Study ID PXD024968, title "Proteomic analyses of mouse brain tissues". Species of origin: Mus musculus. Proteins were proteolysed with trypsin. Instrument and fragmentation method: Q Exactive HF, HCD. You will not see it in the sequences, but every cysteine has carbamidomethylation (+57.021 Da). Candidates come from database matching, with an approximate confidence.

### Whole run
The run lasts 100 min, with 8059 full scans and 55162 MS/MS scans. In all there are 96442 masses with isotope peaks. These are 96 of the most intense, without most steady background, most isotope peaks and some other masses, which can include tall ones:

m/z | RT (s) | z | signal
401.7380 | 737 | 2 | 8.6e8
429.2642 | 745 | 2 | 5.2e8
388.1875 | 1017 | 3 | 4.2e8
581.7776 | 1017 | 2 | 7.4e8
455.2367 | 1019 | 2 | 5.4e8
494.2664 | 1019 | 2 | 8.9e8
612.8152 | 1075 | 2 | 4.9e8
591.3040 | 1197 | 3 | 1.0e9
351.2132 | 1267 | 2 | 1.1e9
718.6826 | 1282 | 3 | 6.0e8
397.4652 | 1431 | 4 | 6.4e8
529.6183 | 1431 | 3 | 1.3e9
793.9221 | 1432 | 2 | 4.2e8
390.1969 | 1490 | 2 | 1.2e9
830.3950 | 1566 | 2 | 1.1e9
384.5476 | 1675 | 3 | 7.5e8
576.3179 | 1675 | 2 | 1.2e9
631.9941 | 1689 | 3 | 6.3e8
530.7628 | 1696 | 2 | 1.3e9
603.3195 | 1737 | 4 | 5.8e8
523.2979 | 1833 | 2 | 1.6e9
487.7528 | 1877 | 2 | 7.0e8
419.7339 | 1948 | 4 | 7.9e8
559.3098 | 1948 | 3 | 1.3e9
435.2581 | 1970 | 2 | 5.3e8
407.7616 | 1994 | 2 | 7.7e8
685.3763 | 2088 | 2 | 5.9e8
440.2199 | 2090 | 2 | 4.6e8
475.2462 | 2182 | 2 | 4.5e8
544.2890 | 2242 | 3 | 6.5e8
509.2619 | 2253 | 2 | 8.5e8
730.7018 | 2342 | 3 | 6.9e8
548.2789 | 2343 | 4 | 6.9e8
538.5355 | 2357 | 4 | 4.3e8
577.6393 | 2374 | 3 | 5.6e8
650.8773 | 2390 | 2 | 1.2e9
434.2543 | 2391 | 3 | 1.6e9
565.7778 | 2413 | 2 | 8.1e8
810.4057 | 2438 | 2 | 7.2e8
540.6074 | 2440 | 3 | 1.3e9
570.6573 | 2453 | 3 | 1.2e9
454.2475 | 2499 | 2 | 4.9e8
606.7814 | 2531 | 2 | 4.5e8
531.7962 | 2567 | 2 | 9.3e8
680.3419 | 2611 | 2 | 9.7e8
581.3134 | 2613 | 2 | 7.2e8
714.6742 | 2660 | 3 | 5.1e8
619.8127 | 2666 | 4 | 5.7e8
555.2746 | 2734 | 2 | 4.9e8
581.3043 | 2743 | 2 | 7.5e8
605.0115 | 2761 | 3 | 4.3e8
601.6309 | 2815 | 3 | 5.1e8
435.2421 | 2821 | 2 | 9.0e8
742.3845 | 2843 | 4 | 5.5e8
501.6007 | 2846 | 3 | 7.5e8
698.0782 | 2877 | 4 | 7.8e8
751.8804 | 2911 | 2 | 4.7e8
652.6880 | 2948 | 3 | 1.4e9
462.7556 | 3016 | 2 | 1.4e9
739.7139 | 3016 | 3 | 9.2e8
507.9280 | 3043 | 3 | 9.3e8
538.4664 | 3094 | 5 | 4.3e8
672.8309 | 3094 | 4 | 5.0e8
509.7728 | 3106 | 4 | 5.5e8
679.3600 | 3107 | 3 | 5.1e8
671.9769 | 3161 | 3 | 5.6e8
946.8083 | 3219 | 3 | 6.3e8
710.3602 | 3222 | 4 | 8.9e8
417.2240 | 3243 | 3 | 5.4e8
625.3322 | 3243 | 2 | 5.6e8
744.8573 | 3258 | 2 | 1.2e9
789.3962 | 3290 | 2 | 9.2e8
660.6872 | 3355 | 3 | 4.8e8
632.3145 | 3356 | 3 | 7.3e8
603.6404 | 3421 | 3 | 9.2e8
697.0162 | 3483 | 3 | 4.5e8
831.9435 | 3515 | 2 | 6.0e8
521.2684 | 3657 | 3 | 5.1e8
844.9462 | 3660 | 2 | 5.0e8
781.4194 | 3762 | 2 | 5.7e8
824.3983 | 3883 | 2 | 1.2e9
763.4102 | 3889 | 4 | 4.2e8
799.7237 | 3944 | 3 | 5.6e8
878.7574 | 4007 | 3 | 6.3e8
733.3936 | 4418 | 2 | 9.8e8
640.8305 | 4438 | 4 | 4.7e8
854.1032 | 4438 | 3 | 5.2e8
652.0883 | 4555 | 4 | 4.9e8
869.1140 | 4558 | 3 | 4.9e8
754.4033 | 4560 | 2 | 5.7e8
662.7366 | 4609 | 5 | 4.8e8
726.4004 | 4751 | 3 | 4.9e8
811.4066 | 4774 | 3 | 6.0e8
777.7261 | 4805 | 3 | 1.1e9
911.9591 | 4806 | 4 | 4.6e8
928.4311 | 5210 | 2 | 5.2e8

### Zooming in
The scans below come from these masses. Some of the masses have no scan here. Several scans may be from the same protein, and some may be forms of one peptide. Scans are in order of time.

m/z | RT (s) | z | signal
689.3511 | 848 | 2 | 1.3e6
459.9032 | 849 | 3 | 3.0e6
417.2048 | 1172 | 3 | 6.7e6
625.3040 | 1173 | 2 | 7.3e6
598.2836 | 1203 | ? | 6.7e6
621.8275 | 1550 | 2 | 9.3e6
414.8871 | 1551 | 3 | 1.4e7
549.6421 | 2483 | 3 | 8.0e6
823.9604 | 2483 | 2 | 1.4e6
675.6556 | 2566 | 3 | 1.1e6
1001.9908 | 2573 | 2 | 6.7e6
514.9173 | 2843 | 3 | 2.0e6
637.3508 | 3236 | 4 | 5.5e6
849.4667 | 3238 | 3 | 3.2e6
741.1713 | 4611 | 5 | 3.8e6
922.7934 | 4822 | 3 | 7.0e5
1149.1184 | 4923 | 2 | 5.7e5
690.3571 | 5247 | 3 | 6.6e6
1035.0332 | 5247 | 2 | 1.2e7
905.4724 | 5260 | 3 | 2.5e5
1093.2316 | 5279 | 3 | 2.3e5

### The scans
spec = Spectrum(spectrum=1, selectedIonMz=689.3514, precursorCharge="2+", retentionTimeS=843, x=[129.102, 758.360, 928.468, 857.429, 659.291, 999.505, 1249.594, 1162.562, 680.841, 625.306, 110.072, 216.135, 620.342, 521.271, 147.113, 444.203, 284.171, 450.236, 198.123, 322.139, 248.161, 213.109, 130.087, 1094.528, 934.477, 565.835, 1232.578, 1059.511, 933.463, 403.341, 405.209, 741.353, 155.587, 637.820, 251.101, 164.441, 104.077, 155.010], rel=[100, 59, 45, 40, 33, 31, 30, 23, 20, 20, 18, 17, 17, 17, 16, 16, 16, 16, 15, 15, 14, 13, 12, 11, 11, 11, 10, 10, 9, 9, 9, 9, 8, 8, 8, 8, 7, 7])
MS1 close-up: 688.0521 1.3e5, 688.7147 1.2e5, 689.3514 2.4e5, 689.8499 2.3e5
First choice: KSYAAVVTNCHK (confidence 99%)
From: Titin (Ttn, A2ASS6)
Fragment ions:
y1-H2O: 129.102
y6: 758.360
y8: 928.468
y7: 857.429
y5: 659.291
y9: 999.505
y11: 1249.594
y10: 1162.562
parent-NH3^2+: 680.841
y11^2+: 625.306
imm. H: 110.072
b2: 216.135
b6: 620.342
b5: 521.271
y1: 147.113
y3: 444.203
y2: 284.171
b4: 450.236
b2-H2O: 198.123
internal SYA: 322.139
y1-NH3: 130.087
b10: 1094.528
y11-NH3: 1232.578
internal SY: 251.101

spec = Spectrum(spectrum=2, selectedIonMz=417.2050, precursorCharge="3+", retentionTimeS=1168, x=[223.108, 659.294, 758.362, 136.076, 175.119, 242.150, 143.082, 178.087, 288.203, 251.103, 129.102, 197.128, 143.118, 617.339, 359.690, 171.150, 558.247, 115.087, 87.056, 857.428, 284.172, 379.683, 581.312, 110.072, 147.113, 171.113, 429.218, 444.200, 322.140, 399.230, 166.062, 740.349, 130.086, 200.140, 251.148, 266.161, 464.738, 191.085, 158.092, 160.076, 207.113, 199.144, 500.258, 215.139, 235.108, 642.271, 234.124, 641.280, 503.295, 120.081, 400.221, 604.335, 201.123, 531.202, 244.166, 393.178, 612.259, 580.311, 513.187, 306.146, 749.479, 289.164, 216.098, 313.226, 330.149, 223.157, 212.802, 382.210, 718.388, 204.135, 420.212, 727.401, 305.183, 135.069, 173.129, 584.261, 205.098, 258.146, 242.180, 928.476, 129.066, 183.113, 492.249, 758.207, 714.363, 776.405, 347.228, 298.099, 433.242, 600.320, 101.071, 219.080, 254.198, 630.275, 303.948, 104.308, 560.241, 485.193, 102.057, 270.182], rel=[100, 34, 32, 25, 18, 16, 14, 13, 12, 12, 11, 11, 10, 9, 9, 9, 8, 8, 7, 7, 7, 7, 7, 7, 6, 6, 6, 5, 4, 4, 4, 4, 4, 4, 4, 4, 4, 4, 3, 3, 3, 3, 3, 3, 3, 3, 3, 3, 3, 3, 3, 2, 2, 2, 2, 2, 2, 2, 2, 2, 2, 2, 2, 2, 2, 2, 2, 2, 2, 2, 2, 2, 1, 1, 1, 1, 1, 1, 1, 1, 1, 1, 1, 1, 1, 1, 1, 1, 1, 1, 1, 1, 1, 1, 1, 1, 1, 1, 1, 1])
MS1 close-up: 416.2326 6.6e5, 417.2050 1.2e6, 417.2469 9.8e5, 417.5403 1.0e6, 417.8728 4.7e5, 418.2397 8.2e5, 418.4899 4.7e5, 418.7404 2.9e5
Compared with scan 1, this peptide measures about 128.10 Da lighter. Shared peaks include that scan's y1, y2, y3, y5, y6, y7 and y8. Moved by the same mass: that scan's b4 to 322.140 (b3 here), b5 to 393.178 (b4 here), b6 to 492.249 (b5 here).
First choice: SYAAVVTNCHK (confidence 99%)
From: Titin (Ttn, A2ASS6)
Fragment ions:
a2: 223.108
y5: 659.294
y6: 758.362
imm. Y: 136.076
internal AAV: 242.150
internal AA: 143.082
b2: 251.103
y1-H2O: 129.102
internal AV-CO: 143.118
internal VV-CO: 171.150
y4: 558.247
internal AA-CO: 115.087
imm. N: 87.056
y7: 857.428
y2: 284.172
y6^2+: 379.683
imm. H: 110.072
y1: 147.113
internal AV: 171.113
y7^2+: 429.218
y3: 444.200
b3: 322.140
y6-H2O: 740.349
y1-NH3: 130.086
y2-H2O: 266.161
y8^2+: 464.738
internal YA-CO: 207.113
internal VV: 199.144
y9^2+: 500.258
internal YA: 235.108
y5-NH3: 642.271
y5-H2O: 641.280
internal VT: 201.123
b4: 393.178
internal TNCH: 513.187
internal YAA: 306.146
internal TN: 216.098
y5^2+: 330.149
y7-H2O^2+: 420.212
internal VT-CO: 173.129
y8: 928.476
internal VT-H2O: 183.113
b5: 492.249
internal CH: 298.099
internal AVV: 270.182

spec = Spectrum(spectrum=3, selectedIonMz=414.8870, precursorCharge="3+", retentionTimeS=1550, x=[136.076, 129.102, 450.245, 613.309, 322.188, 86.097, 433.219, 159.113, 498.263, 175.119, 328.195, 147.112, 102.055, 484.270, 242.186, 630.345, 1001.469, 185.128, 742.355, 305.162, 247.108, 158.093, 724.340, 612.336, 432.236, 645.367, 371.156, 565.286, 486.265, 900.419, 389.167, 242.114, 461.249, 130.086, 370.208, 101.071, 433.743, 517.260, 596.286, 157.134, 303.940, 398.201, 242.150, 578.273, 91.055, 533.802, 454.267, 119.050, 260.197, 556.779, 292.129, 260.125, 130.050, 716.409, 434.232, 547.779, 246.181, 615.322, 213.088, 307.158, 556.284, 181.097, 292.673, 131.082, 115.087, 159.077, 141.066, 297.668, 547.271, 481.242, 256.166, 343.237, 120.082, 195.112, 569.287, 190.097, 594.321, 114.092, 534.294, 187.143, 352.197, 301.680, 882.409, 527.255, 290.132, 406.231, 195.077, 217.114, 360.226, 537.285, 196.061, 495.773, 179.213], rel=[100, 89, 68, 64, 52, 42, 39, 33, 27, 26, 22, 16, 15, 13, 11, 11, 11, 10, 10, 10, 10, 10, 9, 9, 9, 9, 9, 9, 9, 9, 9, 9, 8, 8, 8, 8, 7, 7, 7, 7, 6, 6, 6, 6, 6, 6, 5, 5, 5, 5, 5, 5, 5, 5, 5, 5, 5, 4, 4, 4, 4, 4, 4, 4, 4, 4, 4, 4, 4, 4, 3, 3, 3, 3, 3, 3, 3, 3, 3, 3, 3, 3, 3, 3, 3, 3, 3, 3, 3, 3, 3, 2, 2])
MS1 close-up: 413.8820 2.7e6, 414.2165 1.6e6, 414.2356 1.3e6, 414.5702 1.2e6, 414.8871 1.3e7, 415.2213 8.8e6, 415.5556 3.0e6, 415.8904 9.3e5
First choice: LKTGTEYQFR (confidence 99%)
From: Titin (Ttn, A2ASS6)
Fragment ions:
imm. Y: 136.076
y3: 450.245
y4: 613.309
y2: 322.188
imm. L/I: 86.097
y3-NH3: 433.219
y1: 175.119
imm. E: 102.055
b2: 242.186
b6: 630.345
y8: 1001.469
y5: 742.355
y2-NH3: 305.162
y1-NH3: 158.093
y5-H2O: 724.340
b6-H2O: 612.336
y3-H2O: 432.236
y9^2+: 565.286
y7: 900.419
internal TGTE: 389.167
internal TGT-H2O: 242.114
imm. Q: 101.071
y4-NH3: 596.286
b5-H2O^2+: 242.150
internal YQ: 292.129
internal TGT: 260.125
y4^2+: 307.158
y9-H2O^2+: 556.284
internal TG-CO: 131.082
internal TG: 159.077
internal TG-H2O: 141.066
b3: 343.237
imm. F: 120.082
y7-H2O: 882.409
y3-NH3^2+: 217.114

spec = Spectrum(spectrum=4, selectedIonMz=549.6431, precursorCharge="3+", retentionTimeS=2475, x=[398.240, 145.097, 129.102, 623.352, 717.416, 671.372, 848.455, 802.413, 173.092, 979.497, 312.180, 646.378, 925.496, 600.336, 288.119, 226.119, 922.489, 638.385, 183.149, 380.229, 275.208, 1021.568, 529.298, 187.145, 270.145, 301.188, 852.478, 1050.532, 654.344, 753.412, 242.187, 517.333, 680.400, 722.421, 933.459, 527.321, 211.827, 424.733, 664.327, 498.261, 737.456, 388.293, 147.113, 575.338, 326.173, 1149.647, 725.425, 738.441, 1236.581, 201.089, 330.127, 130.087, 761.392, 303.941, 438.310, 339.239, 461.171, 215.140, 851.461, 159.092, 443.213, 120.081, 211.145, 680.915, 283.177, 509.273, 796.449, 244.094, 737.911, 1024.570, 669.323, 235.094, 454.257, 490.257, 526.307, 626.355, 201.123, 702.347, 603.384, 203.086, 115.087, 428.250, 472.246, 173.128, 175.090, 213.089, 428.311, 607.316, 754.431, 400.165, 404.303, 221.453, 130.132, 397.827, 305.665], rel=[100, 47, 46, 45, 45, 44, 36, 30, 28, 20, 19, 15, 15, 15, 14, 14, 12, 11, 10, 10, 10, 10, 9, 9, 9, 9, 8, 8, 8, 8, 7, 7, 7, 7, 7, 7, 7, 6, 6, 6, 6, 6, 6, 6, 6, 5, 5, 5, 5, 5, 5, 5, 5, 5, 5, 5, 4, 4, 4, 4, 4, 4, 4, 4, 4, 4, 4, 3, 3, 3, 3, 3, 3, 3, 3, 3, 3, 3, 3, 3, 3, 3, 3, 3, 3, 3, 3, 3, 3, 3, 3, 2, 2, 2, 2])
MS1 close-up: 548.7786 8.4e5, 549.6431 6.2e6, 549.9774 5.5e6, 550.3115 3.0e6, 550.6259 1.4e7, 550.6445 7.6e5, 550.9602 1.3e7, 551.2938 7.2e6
First choice: TADPIKVAEVPQPPGK (confidence 99%)
From: Titin (Ttn, A2ASS6)
Fragment ions:
y4: 398.240
a2: 145.097
y1-H2O: 129.102
y6: 623.352
b2: 173.092
y6^2+: 312.180
b9: 925.496
b3: 288.119
y9: 922.489
internal PIKVAE: 638.385
y4-H2O: 380.229
y10: 1021.568
y3: 301.188
y13^2+: 680.400
y7: 722.421
b5: 498.261
y1: 147.113
y11^2+: 575.338
internal DPI: 326.173
y11: 1149.647
b7: 725.425
y1-NH3: 130.087
internal PIKV: 438.310
internal PIK: 339.239
y8: 851.461
y3-H2O: 283.177
y5-NH3: 509.273
b8: 796.449
y14^2+: 737.911
b10: 1024.570
y5: 526.307
b6: 626.355
internal KVAE: 428.250
Probable co-eluting peptide: KAITDAAMMAEELKK (3+), giving y2 275.208, y3 388.293, y4 517.333, b5 529.298, b6 600.336, y5 646.378, b7 671.372, y6 717.416, b8 802.413, y7 848.455, b9 933.459, y8 979.497, y9 1050.532

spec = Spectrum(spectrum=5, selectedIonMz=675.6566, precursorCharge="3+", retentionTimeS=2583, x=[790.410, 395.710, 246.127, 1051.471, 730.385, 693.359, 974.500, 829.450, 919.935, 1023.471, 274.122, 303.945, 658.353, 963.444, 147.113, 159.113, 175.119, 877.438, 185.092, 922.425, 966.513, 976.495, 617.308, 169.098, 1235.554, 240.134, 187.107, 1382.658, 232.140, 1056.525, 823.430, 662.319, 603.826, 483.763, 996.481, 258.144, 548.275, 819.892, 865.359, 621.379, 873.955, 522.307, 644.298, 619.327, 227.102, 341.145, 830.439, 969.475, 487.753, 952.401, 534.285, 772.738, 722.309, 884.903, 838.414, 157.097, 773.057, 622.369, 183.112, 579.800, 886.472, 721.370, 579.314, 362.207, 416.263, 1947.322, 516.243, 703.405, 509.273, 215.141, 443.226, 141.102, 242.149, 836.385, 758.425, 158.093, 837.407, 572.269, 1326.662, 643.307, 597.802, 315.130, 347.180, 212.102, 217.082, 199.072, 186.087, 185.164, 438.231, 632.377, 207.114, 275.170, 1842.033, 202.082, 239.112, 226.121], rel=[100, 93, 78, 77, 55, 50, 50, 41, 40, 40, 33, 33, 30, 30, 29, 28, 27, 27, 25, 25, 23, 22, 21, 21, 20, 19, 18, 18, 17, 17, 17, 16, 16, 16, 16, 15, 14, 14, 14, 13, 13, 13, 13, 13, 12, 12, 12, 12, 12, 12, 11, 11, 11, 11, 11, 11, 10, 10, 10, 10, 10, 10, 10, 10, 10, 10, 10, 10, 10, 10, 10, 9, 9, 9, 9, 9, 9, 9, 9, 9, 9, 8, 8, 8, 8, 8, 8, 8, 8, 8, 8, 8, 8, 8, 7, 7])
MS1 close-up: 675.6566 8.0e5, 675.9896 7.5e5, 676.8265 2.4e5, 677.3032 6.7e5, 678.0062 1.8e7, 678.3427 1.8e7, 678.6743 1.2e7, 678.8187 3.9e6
First choice: unassigned

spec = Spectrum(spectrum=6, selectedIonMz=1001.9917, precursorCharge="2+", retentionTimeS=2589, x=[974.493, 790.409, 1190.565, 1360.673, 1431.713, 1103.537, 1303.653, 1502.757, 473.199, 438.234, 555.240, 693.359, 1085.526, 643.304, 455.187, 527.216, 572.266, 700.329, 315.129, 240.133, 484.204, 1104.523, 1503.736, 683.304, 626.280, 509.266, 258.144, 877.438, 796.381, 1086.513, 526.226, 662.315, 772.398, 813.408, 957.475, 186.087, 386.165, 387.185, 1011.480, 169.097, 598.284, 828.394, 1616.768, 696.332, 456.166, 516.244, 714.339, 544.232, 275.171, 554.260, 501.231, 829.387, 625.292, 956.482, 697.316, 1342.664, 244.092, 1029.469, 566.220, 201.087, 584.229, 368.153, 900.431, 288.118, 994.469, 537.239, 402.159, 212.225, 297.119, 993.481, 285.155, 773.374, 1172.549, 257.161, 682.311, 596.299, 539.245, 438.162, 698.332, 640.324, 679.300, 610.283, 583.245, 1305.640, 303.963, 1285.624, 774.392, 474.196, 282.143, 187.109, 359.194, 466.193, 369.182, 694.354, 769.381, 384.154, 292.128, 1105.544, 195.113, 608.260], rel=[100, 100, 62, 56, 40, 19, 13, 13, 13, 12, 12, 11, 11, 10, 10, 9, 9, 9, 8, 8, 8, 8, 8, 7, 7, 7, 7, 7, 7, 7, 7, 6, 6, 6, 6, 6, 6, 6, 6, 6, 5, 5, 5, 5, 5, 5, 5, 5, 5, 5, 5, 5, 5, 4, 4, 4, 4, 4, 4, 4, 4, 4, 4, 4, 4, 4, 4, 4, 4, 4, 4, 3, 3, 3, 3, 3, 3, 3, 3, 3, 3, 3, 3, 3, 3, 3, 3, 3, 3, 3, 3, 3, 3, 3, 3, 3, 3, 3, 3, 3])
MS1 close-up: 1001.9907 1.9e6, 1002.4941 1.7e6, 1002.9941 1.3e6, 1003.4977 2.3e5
First choice: VSAENAAGLSEPSPPSAYQK (confidence 99%)
From: Titin (Ttn, A2ASS6)
Fragment ions:
y9: 974.493
y7: 790.409
y11: 1190.565
y13: 1360.673
y14: 1431.713
y10: 1103.537
y12: 1303.653
y15: 1502.757
y3: 438.234
b6-NH3: 555.240
y6: 693.359
y10-H2O: 1085.526
b7: 643.304
b6: 572.266
b8: 700.329
internal AEN: 315.129
b3-H2O: 240.133
b5-NH3: 484.204
b8-NH3: 683.304
b7-NH3: 626.280
y4: 509.266
b3: 258.144
y8: 877.438
b9-NH3: 796.381
y10-NH3: 1086.513
y7-H2O: 772.398
b9: 813.408
y9-NH3: 957.475
internal NA: 186.087
internal AENA: 386.165
b4: 387.185
b11-H2O: 1011.480
b2-H2O: 169.097
y16: 1616.768
internal PPSAY: 516.244
y2: 275.171
b6-H2O: 554.260
b5: 501.231
b7-H2O: 625.292
y9-H2O: 956.482
y13-H2O: 1342.664
internal EN: 244.092
b11: 1029.469
internal AE: 201.087
b10: 900.431
internal SAE: 288.118
internal SAEN: 402.159
internal AEN-H2O: 297.119
parent-NH3^2+: 993.481
y7-NH3: 773.374
y11-H2O: 1172.549
y2-H2O: 257.161
b8-H2O: 682.311
y5: 596.299
y12-H2O: 1285.624
internal PSP: 282.143
b2: 187.109
a4: 359.194
b4-H2O: 369.182
internal YQ: 292.128
internal PP: 195.113

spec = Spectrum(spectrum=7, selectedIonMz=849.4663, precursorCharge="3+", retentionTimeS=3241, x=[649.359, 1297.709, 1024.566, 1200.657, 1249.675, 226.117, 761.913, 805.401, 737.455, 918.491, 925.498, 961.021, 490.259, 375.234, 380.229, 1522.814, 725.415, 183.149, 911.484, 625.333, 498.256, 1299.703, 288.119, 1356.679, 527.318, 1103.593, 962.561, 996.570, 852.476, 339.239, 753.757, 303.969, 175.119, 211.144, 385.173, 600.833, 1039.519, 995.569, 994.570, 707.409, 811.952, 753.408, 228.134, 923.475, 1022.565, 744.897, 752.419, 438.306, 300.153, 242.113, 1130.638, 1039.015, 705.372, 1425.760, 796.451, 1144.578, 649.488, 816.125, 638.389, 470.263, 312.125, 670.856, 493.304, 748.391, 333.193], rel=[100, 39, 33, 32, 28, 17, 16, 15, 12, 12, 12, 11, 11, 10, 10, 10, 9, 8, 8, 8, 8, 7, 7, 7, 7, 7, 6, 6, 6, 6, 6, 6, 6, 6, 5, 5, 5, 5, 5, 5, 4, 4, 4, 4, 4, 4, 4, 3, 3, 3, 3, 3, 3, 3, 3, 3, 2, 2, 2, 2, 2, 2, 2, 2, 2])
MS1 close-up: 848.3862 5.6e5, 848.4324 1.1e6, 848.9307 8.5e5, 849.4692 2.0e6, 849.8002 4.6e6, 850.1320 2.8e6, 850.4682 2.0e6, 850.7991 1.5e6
Compared with scan 4, the neutral mass is about 899.47 Da heavier. The peaks in common include that scan's b3, b5, b7, b8, b9 and b10. Moved by the same mass, divided by the ion's charge: that scan's y3 to 1200.657 (y11 here), y4 to 1297.709 (y12 here), y5 to 1425.760 (y13 here), y6 to 1522.814 (y14 here), y6^2+ to 761.913 (y14^2+ here).
First choice: TADPIKVAEVPQPPGKITVDDVTR (confidence 99%)
From: Titin (Ttn, A2ASS6)
Fragment ions:
y12^2+: 649.359
y12: 1297.709
b10: 1024.566
y11: 1200.657
b12: 1249.675
internal PQ: 226.117
y14^2+: 761.913
y7: 805.401
y8: 918.491
b9: 925.498
y18^2+: 961.021
y4: 490.259
y3: 375.234
internal PPGK: 380.229
y14: 1522.814
b7: 725.415
internal PI-CO: 183.149
y17^2+: 911.484
b12^2+: 625.333
b5: 498.256
b3: 288.119
y10: 1103.593
a10: 996.570
internal PIK: 339.239
y21^3+: 753.757
y1: 175.119
internal PI: 211.144
b4: 385.173
y11^2+: 600.833
b7-H2O: 707.409
y14-NH3^2+: 753.408
internal PIKV: 438.306
internal VAE: 300.153
y13: 1425.760
b8: 796.451
internal PIKVAE: 638.389
a5: 470.263

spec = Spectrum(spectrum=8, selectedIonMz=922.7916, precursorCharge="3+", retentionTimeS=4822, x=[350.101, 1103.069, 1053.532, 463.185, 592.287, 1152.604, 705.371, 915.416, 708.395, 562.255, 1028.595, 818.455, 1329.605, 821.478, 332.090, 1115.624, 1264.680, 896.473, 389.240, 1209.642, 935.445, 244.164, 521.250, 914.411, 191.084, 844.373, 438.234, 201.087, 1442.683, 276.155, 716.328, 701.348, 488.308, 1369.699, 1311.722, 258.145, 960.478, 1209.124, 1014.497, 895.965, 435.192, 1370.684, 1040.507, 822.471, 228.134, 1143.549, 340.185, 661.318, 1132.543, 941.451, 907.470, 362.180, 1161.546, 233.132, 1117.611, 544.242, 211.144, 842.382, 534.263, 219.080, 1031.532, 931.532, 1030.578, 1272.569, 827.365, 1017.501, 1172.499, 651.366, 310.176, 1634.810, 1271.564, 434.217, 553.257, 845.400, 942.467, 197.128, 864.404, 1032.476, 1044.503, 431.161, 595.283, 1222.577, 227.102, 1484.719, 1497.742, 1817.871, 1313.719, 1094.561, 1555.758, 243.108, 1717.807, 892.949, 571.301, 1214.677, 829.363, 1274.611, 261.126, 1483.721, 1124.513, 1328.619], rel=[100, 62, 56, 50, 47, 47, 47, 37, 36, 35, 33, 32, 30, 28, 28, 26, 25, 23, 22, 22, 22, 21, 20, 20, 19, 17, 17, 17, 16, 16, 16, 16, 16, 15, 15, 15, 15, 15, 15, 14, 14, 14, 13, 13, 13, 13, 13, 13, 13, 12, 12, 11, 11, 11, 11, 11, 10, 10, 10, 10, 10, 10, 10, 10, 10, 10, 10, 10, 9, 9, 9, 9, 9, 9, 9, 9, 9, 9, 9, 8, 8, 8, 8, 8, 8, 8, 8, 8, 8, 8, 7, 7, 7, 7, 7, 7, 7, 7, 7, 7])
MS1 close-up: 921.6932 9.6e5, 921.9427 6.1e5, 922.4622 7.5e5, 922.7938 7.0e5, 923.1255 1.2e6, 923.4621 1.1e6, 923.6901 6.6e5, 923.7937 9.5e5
First choice: DSM(+15.99)IVVWERPASDGGSEILGYVLEK (confidence 99%)
From: Titin (Ttn, A2ASS6)
Fragment ions:
b3: 350.101
y20^2+: 1103.069
y19^2+: 1053.532
b4: 463.185
y21^2+: 1152.604
y6: 708.395
b5: 562.255
y7: 821.478
b3-H2O: 332.090
y12: 1264.680
y17^2+ isotope: 896.473
y3: 389.240
y2: 276.155
y4: 488.308
y2-H2O: 258.145
y18^2+: 960.478
y22^2+: 1209.124
y17^2+: 895.965
a4: 435.192
b6: 661.318
b9: 1132.543
b5-H2O: 544.242
y5: 651.366
y16: 1634.810
y19-H2O^2+: 1044.503
y20-NH3^2+: 1094.561
internal VWER: 571.301

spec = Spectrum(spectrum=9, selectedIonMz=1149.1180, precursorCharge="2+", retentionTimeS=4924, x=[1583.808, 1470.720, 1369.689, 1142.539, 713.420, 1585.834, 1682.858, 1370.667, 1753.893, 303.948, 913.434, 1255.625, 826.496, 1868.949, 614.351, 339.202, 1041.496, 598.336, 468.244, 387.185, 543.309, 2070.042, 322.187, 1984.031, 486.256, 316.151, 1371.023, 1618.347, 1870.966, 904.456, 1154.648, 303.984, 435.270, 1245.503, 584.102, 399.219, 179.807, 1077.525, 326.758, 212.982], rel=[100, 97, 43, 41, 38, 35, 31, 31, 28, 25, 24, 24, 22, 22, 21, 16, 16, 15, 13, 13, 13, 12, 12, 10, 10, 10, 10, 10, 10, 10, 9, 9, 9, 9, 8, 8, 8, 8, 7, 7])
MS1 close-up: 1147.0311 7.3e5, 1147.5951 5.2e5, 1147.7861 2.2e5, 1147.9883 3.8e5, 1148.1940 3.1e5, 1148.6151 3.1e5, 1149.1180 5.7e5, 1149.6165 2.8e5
First choice: VKSLDAVITNLTQGEEYLFR at M+1 (confidence 99%)
From: Titin (Ttn, A2ASS6)
Fragment ions:
y13: 1583.808
y12: 1470.720
y11: 1369.689
y9: 1142.539
b7: 713.420
y14: 1682.858
y15: 1753.893
y7: 913.434
y10: 1255.625
b8: 826.496
y16: 1868.949
b6: 614.351
y8: 1041.496
y4: 598.336
internal SLDA: 387.185
b5: 543.309
y2: 322.187
internal SLD: 316.151
y3: 435.270
internal LDAV: 399.219

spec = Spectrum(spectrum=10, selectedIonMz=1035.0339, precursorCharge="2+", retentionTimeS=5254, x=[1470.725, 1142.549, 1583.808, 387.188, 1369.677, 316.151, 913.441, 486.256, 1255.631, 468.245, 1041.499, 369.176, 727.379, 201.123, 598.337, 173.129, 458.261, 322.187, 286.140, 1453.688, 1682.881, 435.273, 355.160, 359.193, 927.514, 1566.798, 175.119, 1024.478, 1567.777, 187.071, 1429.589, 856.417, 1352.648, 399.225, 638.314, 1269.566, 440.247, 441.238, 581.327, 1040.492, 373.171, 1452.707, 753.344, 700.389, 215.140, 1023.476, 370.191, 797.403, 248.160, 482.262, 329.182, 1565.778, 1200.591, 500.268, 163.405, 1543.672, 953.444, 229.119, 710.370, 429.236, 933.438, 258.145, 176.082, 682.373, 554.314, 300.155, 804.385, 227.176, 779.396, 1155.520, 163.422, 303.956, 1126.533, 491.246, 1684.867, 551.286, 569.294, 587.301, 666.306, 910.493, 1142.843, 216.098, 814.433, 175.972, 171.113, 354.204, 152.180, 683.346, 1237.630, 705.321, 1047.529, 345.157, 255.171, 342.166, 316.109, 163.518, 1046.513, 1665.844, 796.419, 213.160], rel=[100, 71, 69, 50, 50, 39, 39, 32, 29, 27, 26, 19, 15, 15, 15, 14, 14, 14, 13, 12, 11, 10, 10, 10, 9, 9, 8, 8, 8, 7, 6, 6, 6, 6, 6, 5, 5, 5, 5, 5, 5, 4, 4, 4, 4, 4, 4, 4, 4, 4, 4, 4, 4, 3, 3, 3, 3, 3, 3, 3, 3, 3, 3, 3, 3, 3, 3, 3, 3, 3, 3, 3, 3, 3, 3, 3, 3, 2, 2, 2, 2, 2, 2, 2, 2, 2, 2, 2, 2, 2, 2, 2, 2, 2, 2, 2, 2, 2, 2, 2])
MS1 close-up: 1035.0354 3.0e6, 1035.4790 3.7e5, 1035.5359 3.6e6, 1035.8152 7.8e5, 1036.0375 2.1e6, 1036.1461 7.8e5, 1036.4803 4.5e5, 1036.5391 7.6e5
First choice: SLDAVITNLTQGEEYLFR (confidence 99%)
From: Titin (Ttn, A2ASS6)
Fragment ions:
y12: 1470.725
y9: 1142.549
y13: 1583.808
b4: 387.188
y11: 1369.677
b3: 316.151
y7: 913.441
b5: 486.256
y10: 1255.631
b5-H2O: 468.245
y8: 1041.499
b4-H2O: 369.176
y5: 727.379
b2: 201.123
y4: 598.337
a2: 173.129
a5: 458.261
y2: 322.187
internal DAV: 286.140
y14: 1682.881
y3: 435.273
a4: 359.193
b9: 927.514
y1: 175.119
y8-NH3: 1024.478
internal DA: 187.071
y6: 856.417
y11-NH3: 1352.648
internal LDAV: 399.225
b6-H2O: 581.327
y12-H2O: 1452.707
b7: 700.389
internal IT: 215.140
b8-NH3: 797.403
internal ITN: 329.182
internal LD: 229.119
b7-H2O: 682.373
internal LDA: 300.155
b9-NH3: 910.493
internal TN: 216.098
b8: 814.433
internal AV: 171.113
y10-H2O: 1237.630
y14-NH3: 1665.844
b8-H2O: 796.419
internal VI: 213.160
Probable co-eluting peptide: AGQYDGLVELATICALCNDSSLDFNETK (3+), giving y2 248.160, y4 491.246, y5 638.314, b7 705.321, y6 753.344, b8 804.385, b9 933.438, y9 1040.492, b10 1046.513, y10 1155.520, y11 1269.566, y12 1429.589

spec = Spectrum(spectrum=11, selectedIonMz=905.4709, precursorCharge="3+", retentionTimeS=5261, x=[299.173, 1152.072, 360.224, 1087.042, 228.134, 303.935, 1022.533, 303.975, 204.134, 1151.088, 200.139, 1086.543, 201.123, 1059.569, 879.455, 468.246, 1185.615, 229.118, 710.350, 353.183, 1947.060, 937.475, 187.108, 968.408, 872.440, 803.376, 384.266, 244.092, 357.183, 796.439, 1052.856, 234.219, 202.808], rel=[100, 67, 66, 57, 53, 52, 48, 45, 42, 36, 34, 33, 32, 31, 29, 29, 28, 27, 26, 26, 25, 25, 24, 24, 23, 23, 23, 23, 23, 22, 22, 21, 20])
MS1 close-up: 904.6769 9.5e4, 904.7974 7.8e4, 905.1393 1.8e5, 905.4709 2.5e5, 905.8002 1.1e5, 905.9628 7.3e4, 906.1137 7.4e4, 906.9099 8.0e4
First choice: ALNLEEGIEYEFRVYAENIVGVGK at M+2 (confidence 50%); alternatively ALNLEEGIEYEFRVYAEN(+0.98)IVGVGK at M+1 (confidence 35%)
The extra dalton could be deamidation or an isotope peak.
From: Titin (Ttn, A2ASS6)
Fragment ions, assuming the first:
b3: 299.173
y4: 360.224
y19^2+ isotope: 1087.042
y2: 204.134
y20^2+: 1151.088
y19^2+: 1086.543
b7-NH3: 710.350
y2-NH3: 187.108
y15^2+: 872.440

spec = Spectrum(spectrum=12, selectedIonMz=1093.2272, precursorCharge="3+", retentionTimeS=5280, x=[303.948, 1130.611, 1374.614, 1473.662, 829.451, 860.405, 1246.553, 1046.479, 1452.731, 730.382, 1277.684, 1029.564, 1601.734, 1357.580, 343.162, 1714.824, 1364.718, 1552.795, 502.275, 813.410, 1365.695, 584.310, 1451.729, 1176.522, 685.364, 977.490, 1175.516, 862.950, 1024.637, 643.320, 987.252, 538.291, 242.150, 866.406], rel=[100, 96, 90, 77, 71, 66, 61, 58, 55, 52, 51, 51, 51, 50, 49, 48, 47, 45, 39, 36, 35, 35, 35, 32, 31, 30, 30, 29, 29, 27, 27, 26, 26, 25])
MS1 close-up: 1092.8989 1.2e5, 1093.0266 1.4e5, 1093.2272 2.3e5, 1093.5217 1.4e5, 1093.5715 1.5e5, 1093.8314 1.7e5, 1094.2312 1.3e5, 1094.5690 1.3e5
First choice: WGKVDGDIRDAAIIDVTSSFTSLVLDNVNR at M+1 (confidence 90%)
From: Titin (Ttn, A2ASS6)
Fragment ions:
y10: 1130.611
y7: 829.451
y13 isotope: 1452.731
y6: 730.382
y11: 1277.684
y9: 1029.564
internal LDN: 343.162
y12: 1364.718
y14: 1552.795
y4: 502.275
b15^2+: 813.410
y13: 1451.729
b16^2+: 862.950
b6: 643.320

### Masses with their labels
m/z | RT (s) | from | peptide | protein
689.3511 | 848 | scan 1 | KSYAAVVTNCHK | Ttn
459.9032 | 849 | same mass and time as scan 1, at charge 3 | KSYAAVVTNCHK | Ttn
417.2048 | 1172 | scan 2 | SYAAVVTNCHK | Ttn
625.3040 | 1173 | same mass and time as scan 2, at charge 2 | SYAAVVTNCHK | Ttn
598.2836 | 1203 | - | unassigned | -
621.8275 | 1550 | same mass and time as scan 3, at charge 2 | LKTGTEYQFR | Ttn
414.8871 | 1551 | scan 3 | LKTGTEYQFR | Ttn
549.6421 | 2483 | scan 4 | TADPIKVAEVPQPPGK | Ttn
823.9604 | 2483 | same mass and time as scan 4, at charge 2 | TADPIKVAEVPQPPGK | Ttn
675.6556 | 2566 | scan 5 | unassigned | -
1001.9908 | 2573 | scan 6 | VSAENAAGLSEPSPPSAYQK | Ttn
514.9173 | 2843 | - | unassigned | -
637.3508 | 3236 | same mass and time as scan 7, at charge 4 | TADPIKVAEVPQPPGKITVDDVTR | Ttn
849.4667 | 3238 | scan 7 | TADPIKVAEVPQPPGKITVDDVTR | Ttn
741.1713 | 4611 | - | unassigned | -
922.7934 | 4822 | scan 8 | DSM(+15.99)IVVWERPASDGGSEILGYVLEK | Ttn
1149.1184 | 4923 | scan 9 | VKSLDAVITNLTQGEEYLFR at M+1 | Ttn
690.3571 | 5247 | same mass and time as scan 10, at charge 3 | SLDAVITNLTQGEEYLFR | Ttn
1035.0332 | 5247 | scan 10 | SLDAVITNLTQGEEYLFR | Ttn
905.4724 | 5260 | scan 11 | ALNLEEGIEYEFRVYAENIVGVGK at M+2 (uncertain) | Ttn
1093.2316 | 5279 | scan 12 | WGKVDGDIRDAAIIDVTSSFTSLVLDNVNR at M+1 | Ttn

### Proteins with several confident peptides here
- Scans 1, 2, 3, 4, 6, 7, 8, 9, 10, 11 and 12: 11 peptides of Titin (Ttn, A2ASS6). These scans cover residues 24540-24564, 24600-24619, 24765-24794, 24867-24878, 24910-24933, 24972-24991, 25176-25185 and 25273-25296 of its 35213 residues.